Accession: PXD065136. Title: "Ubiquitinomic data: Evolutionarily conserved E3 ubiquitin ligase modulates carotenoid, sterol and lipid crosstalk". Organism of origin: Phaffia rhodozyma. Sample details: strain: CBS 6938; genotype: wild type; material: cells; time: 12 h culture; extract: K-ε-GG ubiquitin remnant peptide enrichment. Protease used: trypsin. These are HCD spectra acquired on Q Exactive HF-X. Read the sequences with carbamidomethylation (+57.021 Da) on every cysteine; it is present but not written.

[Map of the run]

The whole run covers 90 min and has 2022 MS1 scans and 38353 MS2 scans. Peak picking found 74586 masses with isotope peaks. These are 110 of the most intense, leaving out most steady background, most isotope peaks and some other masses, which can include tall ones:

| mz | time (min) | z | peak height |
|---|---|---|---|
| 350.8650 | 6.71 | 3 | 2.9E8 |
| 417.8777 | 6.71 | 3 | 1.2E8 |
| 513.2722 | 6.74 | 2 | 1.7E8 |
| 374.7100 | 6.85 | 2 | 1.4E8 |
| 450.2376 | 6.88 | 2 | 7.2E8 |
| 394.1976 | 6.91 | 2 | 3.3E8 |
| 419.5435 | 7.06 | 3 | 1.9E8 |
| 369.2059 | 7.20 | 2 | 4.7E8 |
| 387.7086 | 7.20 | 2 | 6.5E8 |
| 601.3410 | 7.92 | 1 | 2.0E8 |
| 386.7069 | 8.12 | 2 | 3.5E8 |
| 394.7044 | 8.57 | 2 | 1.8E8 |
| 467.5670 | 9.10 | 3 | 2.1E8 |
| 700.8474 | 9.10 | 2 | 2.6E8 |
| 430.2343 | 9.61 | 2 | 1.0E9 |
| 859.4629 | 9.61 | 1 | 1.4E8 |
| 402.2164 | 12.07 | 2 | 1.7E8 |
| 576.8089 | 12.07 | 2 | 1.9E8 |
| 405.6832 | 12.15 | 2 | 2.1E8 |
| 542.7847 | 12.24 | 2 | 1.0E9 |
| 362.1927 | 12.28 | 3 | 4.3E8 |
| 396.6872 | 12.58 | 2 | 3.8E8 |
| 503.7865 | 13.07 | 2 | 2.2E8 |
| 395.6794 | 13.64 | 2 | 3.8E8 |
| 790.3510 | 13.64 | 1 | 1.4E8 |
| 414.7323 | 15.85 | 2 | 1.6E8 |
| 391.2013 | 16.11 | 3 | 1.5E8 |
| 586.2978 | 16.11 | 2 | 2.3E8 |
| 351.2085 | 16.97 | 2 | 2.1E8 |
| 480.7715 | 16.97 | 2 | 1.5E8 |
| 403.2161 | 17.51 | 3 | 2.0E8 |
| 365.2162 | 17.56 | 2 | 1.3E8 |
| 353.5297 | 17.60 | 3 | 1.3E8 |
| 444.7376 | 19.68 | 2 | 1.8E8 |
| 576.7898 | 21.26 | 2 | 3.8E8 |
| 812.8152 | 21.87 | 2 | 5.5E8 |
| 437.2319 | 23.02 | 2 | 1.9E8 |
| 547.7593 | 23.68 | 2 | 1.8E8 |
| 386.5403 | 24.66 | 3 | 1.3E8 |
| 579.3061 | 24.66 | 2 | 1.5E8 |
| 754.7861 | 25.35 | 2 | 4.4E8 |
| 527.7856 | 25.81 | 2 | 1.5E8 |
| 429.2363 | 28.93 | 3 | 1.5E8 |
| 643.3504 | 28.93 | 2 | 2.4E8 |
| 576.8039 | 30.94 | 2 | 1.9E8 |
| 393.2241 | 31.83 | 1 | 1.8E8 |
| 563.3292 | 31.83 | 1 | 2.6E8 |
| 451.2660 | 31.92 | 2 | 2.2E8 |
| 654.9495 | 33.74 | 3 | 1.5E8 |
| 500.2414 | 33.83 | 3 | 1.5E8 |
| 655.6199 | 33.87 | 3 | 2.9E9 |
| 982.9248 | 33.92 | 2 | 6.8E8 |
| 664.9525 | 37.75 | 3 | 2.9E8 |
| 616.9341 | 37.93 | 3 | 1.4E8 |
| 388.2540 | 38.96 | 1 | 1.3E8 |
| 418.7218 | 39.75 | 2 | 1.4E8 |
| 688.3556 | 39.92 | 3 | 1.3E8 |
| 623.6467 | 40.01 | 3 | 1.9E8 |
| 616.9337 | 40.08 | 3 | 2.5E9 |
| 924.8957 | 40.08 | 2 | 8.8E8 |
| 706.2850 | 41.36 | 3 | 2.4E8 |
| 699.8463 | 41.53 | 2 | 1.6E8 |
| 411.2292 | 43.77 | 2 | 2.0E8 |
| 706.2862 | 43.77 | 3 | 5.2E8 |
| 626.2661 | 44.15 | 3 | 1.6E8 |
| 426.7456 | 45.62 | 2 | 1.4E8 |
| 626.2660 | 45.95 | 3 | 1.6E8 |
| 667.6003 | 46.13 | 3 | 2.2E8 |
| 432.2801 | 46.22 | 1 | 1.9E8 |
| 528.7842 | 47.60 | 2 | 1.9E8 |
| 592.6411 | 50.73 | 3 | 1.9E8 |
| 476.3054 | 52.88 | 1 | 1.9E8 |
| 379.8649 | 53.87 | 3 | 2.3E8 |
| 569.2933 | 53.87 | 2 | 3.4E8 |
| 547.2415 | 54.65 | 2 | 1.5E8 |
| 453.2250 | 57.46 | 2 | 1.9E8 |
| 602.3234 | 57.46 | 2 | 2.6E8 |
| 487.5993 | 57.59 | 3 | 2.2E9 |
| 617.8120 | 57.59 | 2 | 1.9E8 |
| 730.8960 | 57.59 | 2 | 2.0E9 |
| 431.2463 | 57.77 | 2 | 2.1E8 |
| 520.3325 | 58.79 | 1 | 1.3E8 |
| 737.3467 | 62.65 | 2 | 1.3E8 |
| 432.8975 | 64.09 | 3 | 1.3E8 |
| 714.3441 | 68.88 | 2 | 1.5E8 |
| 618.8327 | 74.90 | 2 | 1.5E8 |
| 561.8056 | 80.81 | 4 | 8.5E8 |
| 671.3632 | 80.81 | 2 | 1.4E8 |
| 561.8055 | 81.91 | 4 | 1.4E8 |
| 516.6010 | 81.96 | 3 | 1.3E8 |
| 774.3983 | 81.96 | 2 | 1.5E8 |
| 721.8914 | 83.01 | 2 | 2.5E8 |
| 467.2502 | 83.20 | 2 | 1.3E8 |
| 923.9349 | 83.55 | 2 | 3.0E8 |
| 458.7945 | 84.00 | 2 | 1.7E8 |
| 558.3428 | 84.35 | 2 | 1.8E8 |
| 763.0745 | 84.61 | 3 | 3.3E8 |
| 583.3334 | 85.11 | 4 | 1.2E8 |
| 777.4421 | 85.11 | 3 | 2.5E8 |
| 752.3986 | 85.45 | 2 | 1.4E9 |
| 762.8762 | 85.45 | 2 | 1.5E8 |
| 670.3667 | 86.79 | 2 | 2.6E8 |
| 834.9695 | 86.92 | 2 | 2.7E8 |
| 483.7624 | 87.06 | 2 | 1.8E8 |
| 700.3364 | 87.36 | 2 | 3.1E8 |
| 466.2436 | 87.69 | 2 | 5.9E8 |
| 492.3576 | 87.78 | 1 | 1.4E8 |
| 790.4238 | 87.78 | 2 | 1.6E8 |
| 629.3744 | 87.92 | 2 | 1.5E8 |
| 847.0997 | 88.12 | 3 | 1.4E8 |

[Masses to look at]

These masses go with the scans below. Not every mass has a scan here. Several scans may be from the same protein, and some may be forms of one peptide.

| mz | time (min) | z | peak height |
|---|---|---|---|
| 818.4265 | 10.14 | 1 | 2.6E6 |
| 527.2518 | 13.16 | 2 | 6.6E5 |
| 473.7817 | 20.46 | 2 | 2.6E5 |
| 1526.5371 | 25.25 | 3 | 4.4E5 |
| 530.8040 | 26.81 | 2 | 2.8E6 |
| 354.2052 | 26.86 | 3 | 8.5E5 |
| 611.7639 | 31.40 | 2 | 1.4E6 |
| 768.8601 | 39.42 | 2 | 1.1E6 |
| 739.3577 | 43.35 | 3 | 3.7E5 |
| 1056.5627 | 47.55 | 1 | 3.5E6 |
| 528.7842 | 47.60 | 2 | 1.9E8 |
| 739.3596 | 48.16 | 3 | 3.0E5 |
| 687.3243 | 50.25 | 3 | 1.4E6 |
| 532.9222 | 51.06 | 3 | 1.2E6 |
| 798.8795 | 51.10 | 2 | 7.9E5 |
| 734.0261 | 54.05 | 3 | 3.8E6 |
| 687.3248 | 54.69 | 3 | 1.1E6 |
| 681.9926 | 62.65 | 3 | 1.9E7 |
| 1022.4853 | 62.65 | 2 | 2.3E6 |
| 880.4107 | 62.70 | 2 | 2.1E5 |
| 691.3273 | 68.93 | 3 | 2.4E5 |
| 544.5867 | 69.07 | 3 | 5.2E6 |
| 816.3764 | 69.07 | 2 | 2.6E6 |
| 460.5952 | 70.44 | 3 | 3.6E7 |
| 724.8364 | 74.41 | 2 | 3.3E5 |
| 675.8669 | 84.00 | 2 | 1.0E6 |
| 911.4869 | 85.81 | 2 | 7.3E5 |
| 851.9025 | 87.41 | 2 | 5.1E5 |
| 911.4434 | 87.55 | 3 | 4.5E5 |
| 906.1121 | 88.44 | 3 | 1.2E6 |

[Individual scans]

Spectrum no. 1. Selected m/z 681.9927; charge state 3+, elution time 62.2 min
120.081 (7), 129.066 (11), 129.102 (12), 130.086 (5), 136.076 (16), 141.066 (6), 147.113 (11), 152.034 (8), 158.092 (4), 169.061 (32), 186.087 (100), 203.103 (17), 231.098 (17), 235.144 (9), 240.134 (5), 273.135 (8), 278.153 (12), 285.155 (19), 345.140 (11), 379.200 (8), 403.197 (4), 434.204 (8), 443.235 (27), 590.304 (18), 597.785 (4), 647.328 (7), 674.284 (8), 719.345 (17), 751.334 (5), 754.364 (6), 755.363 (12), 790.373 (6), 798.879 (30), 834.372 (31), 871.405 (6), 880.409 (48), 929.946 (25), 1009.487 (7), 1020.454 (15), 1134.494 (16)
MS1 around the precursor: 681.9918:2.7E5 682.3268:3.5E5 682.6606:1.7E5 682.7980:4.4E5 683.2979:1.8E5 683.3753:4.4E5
Candidates: {"GQVYSSEQRPGTPMFTMK": 0.99}
Peak identities: immonium F = 120.081; y1-H2O = 129.102; y1-NH3 = 130.086; immonium Y = 136.076; y1 = 147.113; a2 = 158.092; b2-NH3 = 169.061; b2 = 186.087; y2 = 278.153; b3 = 285.155; y3 = 379.200; y11^2+ = 647.328; y6 = 754.364; y13^2+ = 755.363; y14-NH3^2+ = 790.373; y14^2+ = 798.879; y15-H2O^2+ = 871.405; y15^2+ = 880.409; y16^2+ = 929.946; y9 = 1009.487
Probable second peptide in the scan: TENWDEFPNGR, charge 2, m/z 682.80; its peaks: b2 = 231.098; b3 = 345.140; y4 = 443.235; y5 = 590.304; y6 = 719.345; y7 = 834.372; y8 = 1020.454; y9 = 1134.494

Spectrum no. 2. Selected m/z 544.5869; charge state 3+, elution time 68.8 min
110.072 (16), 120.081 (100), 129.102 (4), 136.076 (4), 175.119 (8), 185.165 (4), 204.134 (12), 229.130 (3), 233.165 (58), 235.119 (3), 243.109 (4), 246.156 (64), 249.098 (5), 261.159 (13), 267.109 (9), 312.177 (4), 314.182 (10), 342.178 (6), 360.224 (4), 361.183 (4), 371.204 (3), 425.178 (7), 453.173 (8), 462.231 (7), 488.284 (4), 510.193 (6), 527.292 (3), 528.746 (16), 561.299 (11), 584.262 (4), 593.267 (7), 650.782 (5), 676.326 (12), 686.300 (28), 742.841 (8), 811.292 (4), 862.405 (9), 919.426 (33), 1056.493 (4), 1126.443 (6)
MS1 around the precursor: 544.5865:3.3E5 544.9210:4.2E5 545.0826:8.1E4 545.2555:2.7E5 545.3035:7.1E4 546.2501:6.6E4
Candidates: {"FLADEHGWDVTDAR": 0.99}
Peak identities: immonium H = 110.072; immonium F = 120.081; y1 = 175.119; y2-NH3 = 229.130; a2 = 233.165; y2 = 246.156; int EH-H2O = 249.098; b2 = 261.159; int EH = 267.109; y3 = 361.183; int ADEH = 453.173; y4 = 462.231; y9^2+ = 528.746; y5 = 561.299; y10-H2O^2+ = 584.262; y10^2+ = 593.267; y11^2+ = 650.782; y6 = 676.326; y12^2+ = 686.300; y13^2+ = 742.841; y7 = 862.405; y8 = 919.426; y9 = 1056.493

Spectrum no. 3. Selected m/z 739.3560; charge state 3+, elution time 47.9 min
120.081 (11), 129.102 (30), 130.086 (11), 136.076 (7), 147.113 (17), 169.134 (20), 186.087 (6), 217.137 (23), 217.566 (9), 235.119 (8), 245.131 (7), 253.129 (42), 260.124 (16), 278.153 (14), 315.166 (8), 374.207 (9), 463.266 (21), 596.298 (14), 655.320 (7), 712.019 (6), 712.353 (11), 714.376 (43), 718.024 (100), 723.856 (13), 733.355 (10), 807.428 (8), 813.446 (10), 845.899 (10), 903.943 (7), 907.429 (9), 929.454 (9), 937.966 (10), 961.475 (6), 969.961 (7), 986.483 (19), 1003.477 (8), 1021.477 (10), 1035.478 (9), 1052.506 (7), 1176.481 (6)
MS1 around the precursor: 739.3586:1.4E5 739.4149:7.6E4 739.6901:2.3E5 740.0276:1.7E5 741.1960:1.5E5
Candidates: {"RGQVYSSEQRPGTPM[Oxidation]FTMK": 0.90}
Peak identities: immonium F = 120.081; y1-H2O = 129.102; y1-NH3 = 130.086; immonium Y = 136.076; y1 = 147.113; y2 = 278.153; b10^2+ = 596.298; y11^2+ = 655.320; prec-CH4SO^3+ = 718.024; b13^2+ = 723.856; prec-H2O^3+ = 733.355; b15^2+ = 845.899; b8 = 907.429; y9-CH4SO = 961.475; b17^2+ = 969.961; y18-H2O^2+ = 1021.477; b9 = 1035.478

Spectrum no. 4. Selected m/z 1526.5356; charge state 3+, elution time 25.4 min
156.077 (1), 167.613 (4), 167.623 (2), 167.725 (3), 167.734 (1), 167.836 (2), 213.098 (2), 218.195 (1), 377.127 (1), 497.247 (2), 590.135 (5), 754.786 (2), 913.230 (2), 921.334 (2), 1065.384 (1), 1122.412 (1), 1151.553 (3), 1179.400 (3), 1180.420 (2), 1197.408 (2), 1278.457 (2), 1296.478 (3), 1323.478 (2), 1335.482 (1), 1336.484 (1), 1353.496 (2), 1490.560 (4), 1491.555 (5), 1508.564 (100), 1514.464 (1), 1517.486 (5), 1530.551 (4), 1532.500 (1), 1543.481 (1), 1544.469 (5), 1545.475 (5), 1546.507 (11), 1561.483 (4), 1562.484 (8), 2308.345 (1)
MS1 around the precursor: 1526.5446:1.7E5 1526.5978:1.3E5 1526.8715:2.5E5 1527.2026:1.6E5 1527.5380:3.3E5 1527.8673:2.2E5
Candidates: not identified

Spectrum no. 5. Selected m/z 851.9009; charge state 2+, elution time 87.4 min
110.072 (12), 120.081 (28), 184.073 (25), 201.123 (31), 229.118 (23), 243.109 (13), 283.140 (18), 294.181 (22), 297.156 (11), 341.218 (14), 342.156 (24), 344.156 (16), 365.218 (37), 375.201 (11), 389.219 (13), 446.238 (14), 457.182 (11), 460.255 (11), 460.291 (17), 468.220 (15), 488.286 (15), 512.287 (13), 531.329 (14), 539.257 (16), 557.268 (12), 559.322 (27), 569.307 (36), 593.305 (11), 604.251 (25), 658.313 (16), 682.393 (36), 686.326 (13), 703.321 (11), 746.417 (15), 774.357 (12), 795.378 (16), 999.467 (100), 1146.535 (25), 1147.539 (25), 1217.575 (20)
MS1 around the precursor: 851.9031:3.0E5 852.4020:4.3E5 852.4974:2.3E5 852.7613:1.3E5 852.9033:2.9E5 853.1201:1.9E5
Candidates: {"AATGGQAFPQAVFDHW": 0.99}
Peak identities: immonium H = 110.072; immonium F = 120.081; int GGQ = 243.109; b4-H2O = 283.140; int PQA = 297.156; y2 = 342.156; int TGGQ = 344.156; int QAVF = 446.238; y3 = 457.182; b6-H2O = 468.220; b7-H2O = 539.257; b7 = 557.268; y4 = 604.251; b8-H2O = 686.326; y5 = 703.321; y6 = 774.357; y8 = 999.467; y9 = 1146.535; y9 iso1 = 1147.539; y10 = 1217.575

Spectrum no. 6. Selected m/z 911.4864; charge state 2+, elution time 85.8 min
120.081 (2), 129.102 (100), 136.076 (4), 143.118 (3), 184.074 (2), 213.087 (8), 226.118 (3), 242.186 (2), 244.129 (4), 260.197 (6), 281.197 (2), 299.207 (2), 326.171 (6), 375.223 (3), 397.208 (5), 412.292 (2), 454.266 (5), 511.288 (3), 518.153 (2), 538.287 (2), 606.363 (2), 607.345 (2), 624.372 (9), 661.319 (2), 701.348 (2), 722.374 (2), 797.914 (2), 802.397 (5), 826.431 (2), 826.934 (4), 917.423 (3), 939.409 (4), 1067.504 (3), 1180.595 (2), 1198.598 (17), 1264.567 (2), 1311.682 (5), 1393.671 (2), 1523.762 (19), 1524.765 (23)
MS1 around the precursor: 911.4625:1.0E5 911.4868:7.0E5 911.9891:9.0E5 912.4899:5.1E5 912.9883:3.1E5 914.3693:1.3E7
Candidates: {"GLKPDIPALDTYYDKL": 0.99}
Peak identities: immonium Y = 136.076; a2 = 143.118; y2-H2O = 242.186; y2 = 260.197; b3-H2O = 281.197; b3 = 299.207; int PDI = 326.171; y3 = 375.223; int DIPA = 397.208; int LKPD = 454.266; b5 = 511.288; y4 = 538.287; b6-H2O = 606.363; b6-NH3 = 607.345; b6 = 624.372; int PALDTY = 661.319; y5 = 701.348; y6 = 802.397; y14^2+ = 826.431; y14^2+ iso1 = 826.934; y7 = 917.423; y10-H2O = 1180.595; y10 = 1198.598; y11 = 1311.682; y13 = 1523.762; y13 iso1 = 1524.765

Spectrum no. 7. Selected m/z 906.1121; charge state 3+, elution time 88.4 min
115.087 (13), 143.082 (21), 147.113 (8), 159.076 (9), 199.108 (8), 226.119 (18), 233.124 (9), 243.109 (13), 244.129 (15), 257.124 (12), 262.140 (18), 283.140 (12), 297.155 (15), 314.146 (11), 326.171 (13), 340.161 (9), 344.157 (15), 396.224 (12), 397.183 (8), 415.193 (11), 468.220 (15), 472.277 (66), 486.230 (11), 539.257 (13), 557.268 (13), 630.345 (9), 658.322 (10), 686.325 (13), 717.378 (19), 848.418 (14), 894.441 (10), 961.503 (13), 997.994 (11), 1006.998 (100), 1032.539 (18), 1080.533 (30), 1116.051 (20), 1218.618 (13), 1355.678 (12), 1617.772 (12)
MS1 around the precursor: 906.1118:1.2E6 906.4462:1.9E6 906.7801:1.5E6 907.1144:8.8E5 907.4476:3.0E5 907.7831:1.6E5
Relative to scan 5, this peptide measures about 1013.53 Da heavier. Recurring here: that scan's b7. Moved by the same mass: that scan's y2 to 1355.678 (y12 here), y4 to 1617.772 (y14 here).
Candidates: {"AATGGQAFPQAVFDHWALMSGTPLDK": 0.99}
Peak identities: a2 = 115.087; b2 = 143.082; y1 = 147.113; int TG = 159.076; int TP = 199.108; b3-H2O = 226.119; int GGQ = 243.109; b3 = 244.129; int GQA = 257.124; y2 = 262.140; b4-H2O = 283.140; int PQA = 297.155; int GGQA = 314.146; int PLD = 326.171; b5-H2O = 340.161; int TGGQ = 344.157; int PQAV = 396.224; b6-H2O = 468.220; y4 = 472.277; b6 = 486.230; b7-H2O = 539.257; b7 = 557.268; y6 = 630.345; int PQAVFD = 658.322; b8-H2O = 686.325; y7 = 717.378; y8 = 848.418; y16^2+ = 894.441; y9 = 961.503; y18-H2O^2+ = 997.994; y18^2+ = 1006.998; y10 = 1032.539; y19^2+ = 1080.533; y20^2+ = 1116.051; y11 = 1218.618; y12 = 1355.678; y14 = 1617.772

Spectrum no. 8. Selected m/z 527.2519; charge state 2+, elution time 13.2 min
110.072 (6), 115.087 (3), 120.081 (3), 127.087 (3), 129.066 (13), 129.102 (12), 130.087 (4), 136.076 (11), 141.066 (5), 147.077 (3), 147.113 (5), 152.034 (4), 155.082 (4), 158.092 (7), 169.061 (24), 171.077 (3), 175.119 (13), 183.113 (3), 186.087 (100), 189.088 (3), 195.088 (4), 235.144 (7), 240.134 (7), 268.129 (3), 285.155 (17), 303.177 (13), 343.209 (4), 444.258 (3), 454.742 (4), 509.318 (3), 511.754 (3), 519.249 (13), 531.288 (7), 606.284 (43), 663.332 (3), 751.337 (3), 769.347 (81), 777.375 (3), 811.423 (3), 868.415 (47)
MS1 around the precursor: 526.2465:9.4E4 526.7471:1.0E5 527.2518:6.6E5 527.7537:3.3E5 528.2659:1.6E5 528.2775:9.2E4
Candidates: {"GQVYSSEQR": 0.99}
Peak identities: immonium Y = 136.076; a2 = 158.092; b2-NH3 = 169.061; y1 = 175.119; b2 = 186.087; b3-NH3 = 268.129; b3 = 285.155; y2 = 303.177; y4 = 519.249; y5 = 606.284; y6 = 769.347; y7 = 868.415

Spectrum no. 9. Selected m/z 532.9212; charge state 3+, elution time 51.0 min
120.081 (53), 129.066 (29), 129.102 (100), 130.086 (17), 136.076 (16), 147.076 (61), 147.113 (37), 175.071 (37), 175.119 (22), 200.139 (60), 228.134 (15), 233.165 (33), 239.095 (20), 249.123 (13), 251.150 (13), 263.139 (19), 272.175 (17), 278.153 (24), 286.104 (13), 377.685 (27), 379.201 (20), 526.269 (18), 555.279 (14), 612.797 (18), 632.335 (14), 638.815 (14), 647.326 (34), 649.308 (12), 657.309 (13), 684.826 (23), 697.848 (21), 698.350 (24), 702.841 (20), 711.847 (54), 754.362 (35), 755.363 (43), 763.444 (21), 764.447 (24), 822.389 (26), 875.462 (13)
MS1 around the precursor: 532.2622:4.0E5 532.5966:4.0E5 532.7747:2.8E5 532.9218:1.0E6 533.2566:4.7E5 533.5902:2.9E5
Against scan 1, this peptide measures about 447.21 Da lighter. The peaks in common include that scan's y1, y2, y3, y6, y11^2+ and y13^2+.
Candidates: {"SSEQRPGTPMFTMK": 0.99}
Peak identities: immonium F = 120.081; y1-H2O = 129.102; y1-NH3 = 130.086; a2 = 147.076; y1 = 147.113; b2 = 175.071; int FT = 249.123; y2 = 278.153; b3-H2O = 286.104; y6^2+ = 377.685; y3 = 379.201; y4 = 526.269; y11-NH3^2+ = 638.815; y11^2+ = 647.326; y5 = 657.309; y12-H2O^2+ = 702.841; y12^2+ = 711.847; y6 = 754.362; y13^2+ = 755.363

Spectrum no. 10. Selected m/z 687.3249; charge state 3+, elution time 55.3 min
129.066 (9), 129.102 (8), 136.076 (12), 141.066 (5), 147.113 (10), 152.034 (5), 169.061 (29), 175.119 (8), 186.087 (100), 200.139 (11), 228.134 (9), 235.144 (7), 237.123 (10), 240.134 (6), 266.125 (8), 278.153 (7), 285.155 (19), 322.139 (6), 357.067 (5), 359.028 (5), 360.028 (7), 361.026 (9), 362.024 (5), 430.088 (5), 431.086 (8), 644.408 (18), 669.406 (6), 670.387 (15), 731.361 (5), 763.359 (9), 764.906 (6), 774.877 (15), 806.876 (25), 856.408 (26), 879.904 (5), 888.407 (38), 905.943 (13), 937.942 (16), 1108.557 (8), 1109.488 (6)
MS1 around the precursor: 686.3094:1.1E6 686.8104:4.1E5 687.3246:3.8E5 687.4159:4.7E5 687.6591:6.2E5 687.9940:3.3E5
Compared with scan 1, this peptide measures about 16.00 Da heavier. Recurring here: scan 1's b2, b3, y1 and y2. Shifted by that mass, divided by the ion's charge: that scan's y13^2+ to 763.359, y14^2+ to 806.876, y15^2+ to 888.407, y16^2+ to 937.942.
Candidates: {"GQVYSSEQRPGTPM[Oxidation]FTMK": 0.85, "another sequence or form": 0.15}
Peak identities: y1-H2O = 129.102; immonium Y = 136.076; y1 = 147.113; b2-NH3 = 169.061; b2 = 186.087; int QV-CO = 200.139; int QV = 228.134; y2 = 278.153; b3 = 285.155; y13-CH4SO^2+ = 731.361; y13^2+ = 763.359; y14-CH4SO^2+ = 774.877; y14^2+ = 806.876; y15-CH4SO^2+ = 856.408; y15^2+ = 888.407; y16-CH4SO^2+ = 905.943; y16^2+ = 937.942

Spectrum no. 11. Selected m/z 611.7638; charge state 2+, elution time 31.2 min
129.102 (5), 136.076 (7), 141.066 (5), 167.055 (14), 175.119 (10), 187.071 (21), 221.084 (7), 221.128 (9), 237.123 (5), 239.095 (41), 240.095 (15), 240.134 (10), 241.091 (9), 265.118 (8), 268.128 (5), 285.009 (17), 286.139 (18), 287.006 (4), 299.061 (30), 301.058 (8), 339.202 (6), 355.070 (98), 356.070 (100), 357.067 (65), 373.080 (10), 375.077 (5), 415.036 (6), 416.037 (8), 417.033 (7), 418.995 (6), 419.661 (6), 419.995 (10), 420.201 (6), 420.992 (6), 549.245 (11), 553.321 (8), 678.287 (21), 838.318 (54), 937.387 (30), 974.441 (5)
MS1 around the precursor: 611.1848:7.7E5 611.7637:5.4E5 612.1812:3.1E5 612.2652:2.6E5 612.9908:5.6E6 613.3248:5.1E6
Candidates: {"EGVVCEENMR": 0.99}
Peak identities: y1 = 175.119; b2 = 187.071; b3-H2O = 268.128; b3 = 286.139; y6^2+ = 419.661; y3 = 420.201; y4 = 549.245; y5 = 678.287; y6 = 838.318; y7 = 937.387

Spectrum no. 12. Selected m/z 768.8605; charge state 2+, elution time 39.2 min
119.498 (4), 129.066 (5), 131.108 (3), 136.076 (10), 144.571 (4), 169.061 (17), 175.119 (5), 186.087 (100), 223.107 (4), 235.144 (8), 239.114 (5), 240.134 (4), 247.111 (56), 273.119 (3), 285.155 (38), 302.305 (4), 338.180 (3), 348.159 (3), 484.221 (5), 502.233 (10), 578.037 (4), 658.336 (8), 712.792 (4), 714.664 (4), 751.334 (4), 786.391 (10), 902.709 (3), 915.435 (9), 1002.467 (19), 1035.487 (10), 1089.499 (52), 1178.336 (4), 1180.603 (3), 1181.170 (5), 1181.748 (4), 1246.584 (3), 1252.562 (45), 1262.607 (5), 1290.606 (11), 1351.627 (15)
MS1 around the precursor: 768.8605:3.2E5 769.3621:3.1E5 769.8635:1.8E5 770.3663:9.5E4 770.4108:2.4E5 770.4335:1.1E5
Against scan 8, the neutral mass is about 483.22 Da heavier. Recurring here: scan 8's b2 and b3. Moved by the same mass: that scan's y1 to 658.336 (y6 here), y2 to 786.391 (y7 here), y4 to 1002.467 (y9 here), y5 to 1089.499 (y10 here), y6 to 1252.562 (y11 here).
Candidates: {"GQVYSSEQRPGTPM": 0.99}
Peak identities: immonium Y = 136.076; b2-NH3 = 169.061; b2 = 186.087; y2 = 247.111; b3 = 285.155; y3 = 348.159; y5-H2O = 484.221; y5 = 502.233; y6 = 658.336; y7 = 786.391; y8 = 915.435; y9 = 1002.467; b9 = 1035.487; y10 = 1089.499; y11 = 1252.562; a12 = 1262.607; b12 = 1290.606; y12 = 1351.627

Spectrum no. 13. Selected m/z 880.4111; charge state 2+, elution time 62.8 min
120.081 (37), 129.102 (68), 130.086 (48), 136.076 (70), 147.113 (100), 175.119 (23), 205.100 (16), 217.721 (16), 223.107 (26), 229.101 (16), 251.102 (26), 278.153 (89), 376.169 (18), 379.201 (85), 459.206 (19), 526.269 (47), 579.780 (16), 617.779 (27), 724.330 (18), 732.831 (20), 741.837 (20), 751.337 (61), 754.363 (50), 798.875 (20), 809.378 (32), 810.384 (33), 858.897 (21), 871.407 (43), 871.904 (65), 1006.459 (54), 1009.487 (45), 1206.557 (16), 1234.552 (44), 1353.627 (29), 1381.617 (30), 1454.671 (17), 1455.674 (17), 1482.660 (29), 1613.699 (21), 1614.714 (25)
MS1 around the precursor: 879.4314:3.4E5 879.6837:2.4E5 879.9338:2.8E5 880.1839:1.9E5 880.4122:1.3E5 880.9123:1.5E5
Relative to scan 9, the neutral mass is about 163.07 Da heavier. Shared peaks include that scan's y1, y2, y3, y4 and y6.
Candidates: {"YSSEQRPGTPMFTMK": 0.99}
Peak identities: immonium F = 120.081; y1-H2O = 129.102; y1-NH3 = 130.086; immonium Y = 136.076; y1 = 147.113; a2 = 223.107; int PM = 229.101; b2 = 251.102; y2 = 278.153; int PMF = 376.169; y3 = 379.201; y4 = 526.269; b11^2+ = 617.779; b13-H2O^2+ = 732.831; b13^2+ = 741.837; b6 = 751.337; y6 = 754.363; y14^2+ = 798.875; prec-H2O^2+ = 871.407; prec-NH3^2+ = 871.904; b9 = 1006.459; y9 = 1009.487; a11 = 1206.557; b11 = 1234.552; a12 = 1353.627; b12 = 1381.617; a13 = 1454.671; a13 iso1 = 1455.674; b13 = 1482.660; b14 = 1613.699; b14 iso1 = 1614.714

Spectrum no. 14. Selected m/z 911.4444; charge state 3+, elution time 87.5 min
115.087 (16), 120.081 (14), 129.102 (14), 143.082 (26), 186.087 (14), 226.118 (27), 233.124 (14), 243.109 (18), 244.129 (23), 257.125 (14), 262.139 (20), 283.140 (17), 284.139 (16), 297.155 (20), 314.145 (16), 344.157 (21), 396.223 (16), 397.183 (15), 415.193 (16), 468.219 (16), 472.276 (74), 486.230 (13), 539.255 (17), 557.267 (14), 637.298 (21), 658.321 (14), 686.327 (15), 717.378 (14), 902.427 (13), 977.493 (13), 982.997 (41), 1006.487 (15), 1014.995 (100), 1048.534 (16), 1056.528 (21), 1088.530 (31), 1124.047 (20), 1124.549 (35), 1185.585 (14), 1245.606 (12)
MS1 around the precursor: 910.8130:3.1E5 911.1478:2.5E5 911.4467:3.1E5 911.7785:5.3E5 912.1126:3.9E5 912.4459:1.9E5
Compared with scan 7, the neutral mass is about 16.00 Da heavier. Shared peaks include that scan's b2, b3, b6, b7, y2, y4 and y7. Shifted by that mass, divided by the ion's charge: scan 7's y9 to 977.493, y10 to 1048.534, y18^2+ to 1014.995, y19^2+ to 1088.530, y20^2+ to 1124.047.
Candidates: {"AATGGQAFPQAVFDHWALM[Oxidation]SGTPLDK": 0.90}
Peak identities: a2 = 115.087; immonium F = 120.081; y1-H2O = 129.102; b2 = 143.082; int GQ = 186.087; b3-H2O = 226.118; int GGQ = 243.109; b3 = 244.129; int GQA = 257.125; y2 = 262.139; b4-H2O = 283.140; int PQA = 297.155; int GGQA = 314.145; int TGGQ = 344.157; int PQAV = 396.223; b6-H2O = 468.219; y4 = 472.276; b6 = 486.230; b7-H2O = 539.255; b7 = 557.267; int PQAVFD = 658.321; y7 = 717.378; y9 = 977.493; y18-CH4SO^2+ = 982.997; y18-NH3^2+ = 1006.487; y18^2+ = 1014.995; y10 = 1048.534; y19-CH4SO^2+ = 1056.528; y19^2+ = 1088.530; y20^2+ = 1124.047; y20^2+ iso1 = 1124.549

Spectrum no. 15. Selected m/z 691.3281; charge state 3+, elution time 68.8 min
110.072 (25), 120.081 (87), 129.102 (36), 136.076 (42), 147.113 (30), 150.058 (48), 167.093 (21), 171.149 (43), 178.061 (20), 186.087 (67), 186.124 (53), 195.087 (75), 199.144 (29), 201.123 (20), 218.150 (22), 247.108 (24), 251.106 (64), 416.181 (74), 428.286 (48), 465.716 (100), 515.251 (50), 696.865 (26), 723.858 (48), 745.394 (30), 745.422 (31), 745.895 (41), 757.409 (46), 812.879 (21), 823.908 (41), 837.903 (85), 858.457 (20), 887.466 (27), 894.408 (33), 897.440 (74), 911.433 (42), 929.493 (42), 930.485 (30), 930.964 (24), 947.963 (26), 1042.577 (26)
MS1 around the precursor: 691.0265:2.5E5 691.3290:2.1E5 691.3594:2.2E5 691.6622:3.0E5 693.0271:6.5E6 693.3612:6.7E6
Candidates: {"RGQVYSSEQRPGTPMFTM": 0.60, "another sequence or form": 0.40}
Peak identities: immonium F = 120.081; immonium Y = 136.076; y1 = 150.058; y2 = 251.106; b13^2+ = 723.858; b15^2+ = 837.903; b16^2+ = 911.433

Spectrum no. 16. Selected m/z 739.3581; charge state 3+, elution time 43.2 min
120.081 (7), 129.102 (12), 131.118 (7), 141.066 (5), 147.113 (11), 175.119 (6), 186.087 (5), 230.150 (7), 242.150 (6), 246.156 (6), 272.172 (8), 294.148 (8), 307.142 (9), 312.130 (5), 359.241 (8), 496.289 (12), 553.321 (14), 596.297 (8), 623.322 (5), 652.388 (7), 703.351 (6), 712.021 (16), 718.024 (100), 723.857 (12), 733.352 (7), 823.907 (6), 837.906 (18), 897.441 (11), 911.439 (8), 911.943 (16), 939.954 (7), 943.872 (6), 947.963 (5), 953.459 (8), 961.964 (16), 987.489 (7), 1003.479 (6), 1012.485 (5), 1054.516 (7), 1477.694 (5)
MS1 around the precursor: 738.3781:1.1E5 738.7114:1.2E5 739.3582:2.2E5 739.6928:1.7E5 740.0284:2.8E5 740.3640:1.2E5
Same precursor as scan 3, but 5 min earlier. A modification may sit on another residue here, which would move the fragments between the two sites. Shared peaks include scan 3's b10^2+, b13^2+ and y1.
Candidates: {"RGQVYSSEQRPGTPMFTM[Oxidation]K": 0.90}
Peak identities: immonium F = 120.081; y1-H2O = 129.102; y1 = 147.113; y2-CH4SO = 230.150; y2 = 294.148; b10^2+ = 596.297; prec-CH4SO^3+ = 718.024; b13^2+ = 723.857; prec-H2O^3+ = 733.352; b15^2+ = 837.906; b16^2+ = 911.439; b16^2+ iso1 = 911.943; b17^2+ = 961.964

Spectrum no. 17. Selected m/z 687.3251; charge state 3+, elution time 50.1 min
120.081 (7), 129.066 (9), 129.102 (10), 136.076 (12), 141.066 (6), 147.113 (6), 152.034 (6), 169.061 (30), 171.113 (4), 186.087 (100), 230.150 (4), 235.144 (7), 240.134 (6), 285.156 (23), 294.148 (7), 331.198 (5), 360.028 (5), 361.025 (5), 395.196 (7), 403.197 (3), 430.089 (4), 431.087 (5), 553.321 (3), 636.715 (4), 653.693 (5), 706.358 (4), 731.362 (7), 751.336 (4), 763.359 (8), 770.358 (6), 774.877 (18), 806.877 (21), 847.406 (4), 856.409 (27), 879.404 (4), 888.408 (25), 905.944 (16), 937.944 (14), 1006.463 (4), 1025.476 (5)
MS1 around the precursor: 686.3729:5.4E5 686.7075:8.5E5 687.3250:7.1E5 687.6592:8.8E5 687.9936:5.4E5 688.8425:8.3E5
Same precursor as scan 10, but 5 min earlier. A modification may sit on another residue here, which would move the fragments between the two sites. Shared peaks include scan 10's b2, b3, y1, y13^2+, y14^2+, y15^2+ and y16^2+.
Candidates: {"GQVYSSEQRPGTPMFTM[Oxidation]K": 0.98}
Peak identities: immonium F = 120.081; y1-H2O = 129.102; immonium Y = 136.076; y1 = 147.113; b2-NH3 = 169.061; b2 = 186.087; y2-CH4SO = 230.150; b3 = 285.156; y2 = 294.148; y3-CH4SO = 331.198; y3 = 395.196; y6-CH4SO = 706.358; y13-CH4SO^2+ = 731.362; y13^2+ = 763.359; y6 = 770.358; y14-CH4SO^2+ = 774.877; y14^2+ = 806.877; y15-CH4SO^2+ = 856.409; y15-H2O^2+ = 879.404; y15^2+ = 888.408; y16-CH4SO^2+ = 905.944; y16^2+ = 937.944; y9 = 1025.476

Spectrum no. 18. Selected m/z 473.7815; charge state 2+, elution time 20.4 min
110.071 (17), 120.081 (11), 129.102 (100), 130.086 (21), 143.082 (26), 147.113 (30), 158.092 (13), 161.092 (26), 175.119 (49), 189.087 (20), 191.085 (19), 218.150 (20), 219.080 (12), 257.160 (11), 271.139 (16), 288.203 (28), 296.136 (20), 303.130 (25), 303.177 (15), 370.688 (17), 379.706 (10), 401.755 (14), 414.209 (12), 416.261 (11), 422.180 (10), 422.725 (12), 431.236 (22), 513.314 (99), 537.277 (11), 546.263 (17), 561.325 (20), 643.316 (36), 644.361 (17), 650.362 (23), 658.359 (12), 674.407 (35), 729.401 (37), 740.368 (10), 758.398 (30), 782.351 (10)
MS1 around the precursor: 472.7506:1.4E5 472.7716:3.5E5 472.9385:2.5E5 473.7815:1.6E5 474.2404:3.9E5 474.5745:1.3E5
Candidates: {"GSKLETLAK": 0.99}
Peak identities: y1-H2O = 129.102; y1-NH3 = 130.086; y1 = 147.113; y2 = 218.150; y7^2+ = 401.755; y5 = 561.325; y6 = 674.407

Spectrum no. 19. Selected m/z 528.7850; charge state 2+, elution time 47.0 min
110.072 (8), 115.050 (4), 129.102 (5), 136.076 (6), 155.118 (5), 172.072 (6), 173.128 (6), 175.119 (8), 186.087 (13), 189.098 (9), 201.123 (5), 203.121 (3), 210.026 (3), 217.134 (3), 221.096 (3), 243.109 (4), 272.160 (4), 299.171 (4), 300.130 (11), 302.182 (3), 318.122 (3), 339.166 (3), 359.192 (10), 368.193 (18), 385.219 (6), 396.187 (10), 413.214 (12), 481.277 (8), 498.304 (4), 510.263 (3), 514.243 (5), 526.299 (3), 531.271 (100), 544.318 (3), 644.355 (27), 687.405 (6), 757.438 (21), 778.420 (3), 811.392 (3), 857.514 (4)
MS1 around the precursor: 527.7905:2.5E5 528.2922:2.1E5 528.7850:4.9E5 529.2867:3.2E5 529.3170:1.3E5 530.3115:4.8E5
Candidates: {"GGGQLIPVCR": 0.99}
Peak identities: b2 = 115.050; b3 = 172.072; y1 = 175.119; int GQ = 186.087; int GGQ = 243.109; int GQL = 299.171; b4 = 300.130; y2-NH3 = 318.122; a5 = 385.219; b5-NH3 = 396.187; b5 = 413.214; a6 = 498.304; y4-NH3 = 514.243; b6 = 526.299; y4 = 531.271; y5 = 644.355; y6 = 757.438

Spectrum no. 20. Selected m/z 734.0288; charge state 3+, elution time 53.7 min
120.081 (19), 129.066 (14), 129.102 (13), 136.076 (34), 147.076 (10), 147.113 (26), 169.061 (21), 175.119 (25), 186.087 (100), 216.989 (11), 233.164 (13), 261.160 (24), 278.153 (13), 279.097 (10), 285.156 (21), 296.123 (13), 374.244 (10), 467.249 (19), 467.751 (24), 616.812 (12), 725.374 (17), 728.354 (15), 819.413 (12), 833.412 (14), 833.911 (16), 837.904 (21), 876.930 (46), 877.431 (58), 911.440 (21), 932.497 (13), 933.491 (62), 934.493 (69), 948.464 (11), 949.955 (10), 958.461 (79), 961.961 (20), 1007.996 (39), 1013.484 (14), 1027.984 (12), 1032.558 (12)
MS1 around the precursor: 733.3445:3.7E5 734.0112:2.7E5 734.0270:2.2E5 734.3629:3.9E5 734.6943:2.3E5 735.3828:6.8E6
Candidates: no reliable match

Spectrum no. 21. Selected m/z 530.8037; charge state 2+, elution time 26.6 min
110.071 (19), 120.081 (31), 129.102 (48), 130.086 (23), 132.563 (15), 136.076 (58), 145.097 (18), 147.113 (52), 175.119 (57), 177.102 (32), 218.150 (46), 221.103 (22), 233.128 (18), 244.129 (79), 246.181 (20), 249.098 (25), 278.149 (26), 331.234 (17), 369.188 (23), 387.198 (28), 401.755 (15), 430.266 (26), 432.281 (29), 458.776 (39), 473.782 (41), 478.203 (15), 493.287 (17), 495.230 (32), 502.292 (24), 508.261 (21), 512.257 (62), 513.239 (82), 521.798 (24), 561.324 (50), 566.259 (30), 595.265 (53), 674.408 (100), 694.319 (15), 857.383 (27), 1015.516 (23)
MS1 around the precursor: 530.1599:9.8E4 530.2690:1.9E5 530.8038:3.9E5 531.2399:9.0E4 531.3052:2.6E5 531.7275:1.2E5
Compared with scan 18, the neutral mass is about 114.04 Da heavier. The peaks in common include that scan's y1, y2, y5 and y6. Moved by the same mass, divided by the ion's charge: that scan's y7^2+ to 458.776.
Candidates: {"GSK[GG]LETLAK": 0.99}
Peak identities: y1-H2O = 129.102; y1-NH3 = 130.086; y1 = 147.113; y2 = 218.150; y3 = 331.234; b3-H2O = 369.188; b3 = 387.198; y4 = 432.281; y7^2+ = 458.776; y8-H2O^2+ = 493.287; y8^2+ = 502.292; prec-H2O^2+ = 521.798; y5 = 561.324; y6 = 674.408

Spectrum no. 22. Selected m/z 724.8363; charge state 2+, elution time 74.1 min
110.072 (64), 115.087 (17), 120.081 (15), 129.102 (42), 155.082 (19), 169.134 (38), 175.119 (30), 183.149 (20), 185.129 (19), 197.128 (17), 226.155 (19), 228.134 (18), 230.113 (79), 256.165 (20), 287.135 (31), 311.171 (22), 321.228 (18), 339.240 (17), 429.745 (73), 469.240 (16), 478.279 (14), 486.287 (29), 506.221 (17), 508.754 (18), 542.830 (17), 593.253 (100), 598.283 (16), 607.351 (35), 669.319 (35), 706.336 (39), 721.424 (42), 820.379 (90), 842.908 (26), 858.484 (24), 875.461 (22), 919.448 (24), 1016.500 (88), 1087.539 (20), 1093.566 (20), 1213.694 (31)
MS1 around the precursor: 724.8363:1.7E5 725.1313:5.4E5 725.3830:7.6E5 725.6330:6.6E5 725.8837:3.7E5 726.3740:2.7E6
Candidates: {"KIWCFGPEGSGPN": 0.50, "another sequence or form": 0.50}
Peak identities: immonium F = 120.081; y2 = 230.113; y3 = 287.135

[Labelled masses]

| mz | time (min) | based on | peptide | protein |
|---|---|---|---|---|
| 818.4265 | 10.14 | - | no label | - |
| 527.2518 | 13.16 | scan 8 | GQVYSSEQR | Elongation factor 2 (A0A0F7SHF5) |
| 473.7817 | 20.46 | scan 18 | GSKLETLAK | Elongation factor 2 (A0A0F7SHF5) |
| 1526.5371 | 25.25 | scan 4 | no label | - |
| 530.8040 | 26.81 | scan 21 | GSK[GG]LETLAK | Elongation factor 2 (A0A0F7SHF5) |
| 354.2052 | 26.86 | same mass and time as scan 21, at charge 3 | GSK[GG]LETLAK | Elongation factor 2 (A0A0F7SHF5) |
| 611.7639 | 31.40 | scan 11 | EGVVCEENMR | Elongation factor 2 (A0A0F7SHF5) |
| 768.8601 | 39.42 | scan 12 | GQVYSSEQRPGTPM | Elongation factor 2 (A0A0F7SHF5) |
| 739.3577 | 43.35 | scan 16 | RGQVYSSEQRPGTPMFTM[Oxidation]K | Elongation factor 2 (A0A0F7SHF5) |
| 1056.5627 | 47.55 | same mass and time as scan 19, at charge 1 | GGGQLIPVCR | Elongation factor 2 (A0A0F7SHF5) |
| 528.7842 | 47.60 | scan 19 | GGGQLIPVCR | Elongation factor 2 (A0A0F7SHF5) |
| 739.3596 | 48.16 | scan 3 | RGQVYSSEQRPGTPM[Oxidation]FTMK | Elongation factor 2 (A0A0F7SHF5) |
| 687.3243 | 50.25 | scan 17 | GQVYSSEQRPGTPMFTM[Oxidation]K | Elongation factor 2 (A0A0F7SHF5) |
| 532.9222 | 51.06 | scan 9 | SSEQRPGTPMFTMK | Elongation factor 2 (A0A0F7SHF5) |
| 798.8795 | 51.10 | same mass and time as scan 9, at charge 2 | SSEQRPGTPMFTMK | Elongation factor 2 (A0A0F7SHF5) |
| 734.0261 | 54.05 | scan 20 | no label | - |
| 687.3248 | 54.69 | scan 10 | GQVYSSEQRPGTPM[Oxidation]FTMK | Elongation factor 2 (A0A0F7SHF5) |
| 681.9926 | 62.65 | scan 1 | GQVYSSEQRPGTPMFTMK | Elongation factor 2 (A0A0F7SHF5) |
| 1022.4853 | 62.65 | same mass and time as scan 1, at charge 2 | GQVYSSEQRPGTPMFTMK | Elongation factor 2 (A0A0F7SHF5) |
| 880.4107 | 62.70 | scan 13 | YSSEQRPGTPMFTMK | Elongation factor 2 (A0A0F7SHF5) |
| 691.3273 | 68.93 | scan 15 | RGQVYSSEQRPGTPMFTM (uncertain) | Elongation factor 2 (A0A0F7SHF5), if the peptide is right |
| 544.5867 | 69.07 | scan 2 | FLADEHGWDVTDAR | Elongation factor 2 (A0A0F7SHF5) |
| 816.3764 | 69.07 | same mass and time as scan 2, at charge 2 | FLADEHGWDVTDAR | Elongation factor 2 (A0A0F7SHF5) |
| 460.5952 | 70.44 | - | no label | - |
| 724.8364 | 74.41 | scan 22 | KIWCFGPEGSGPN (only a guess) | Elongation factor 2 (A0A0F7SHF5), if the peptide is right |
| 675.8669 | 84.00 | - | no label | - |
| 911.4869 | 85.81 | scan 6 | GLKPDIPALDTYYDKL | Elongation factor 2 (A0A0F7SHF5) |
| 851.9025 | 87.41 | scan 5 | AATGGQAFPQAVFDHW | Elongation factor 2 (A0A0F7SHF5) |
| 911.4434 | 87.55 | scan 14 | AATGGQAFPQAVFDHWALM[Oxidation]SGTPLDK | Elongation factor 2 (A0A0F7SHF5) |
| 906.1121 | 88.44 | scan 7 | AATGGQAFPQAVFDHWALMSGTPLDK | Elongation factor 2 (A0A0F7SHF5) |

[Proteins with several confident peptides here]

- Scans 1, 2, 3, 5, 6, 7, 8, 9, 10, 11, 12, 13, 14, 16, 17, 18, 19 and 21: 13 peptides of Elongation factor 2 (A0A0F7SHF5, Phaffia rhodozyma). These scans cover residues 610-623, 665-674, 693-702, 743-761, 778-812 and 819-834 of its 834 residues. Scans 15 and 22 may belong here too.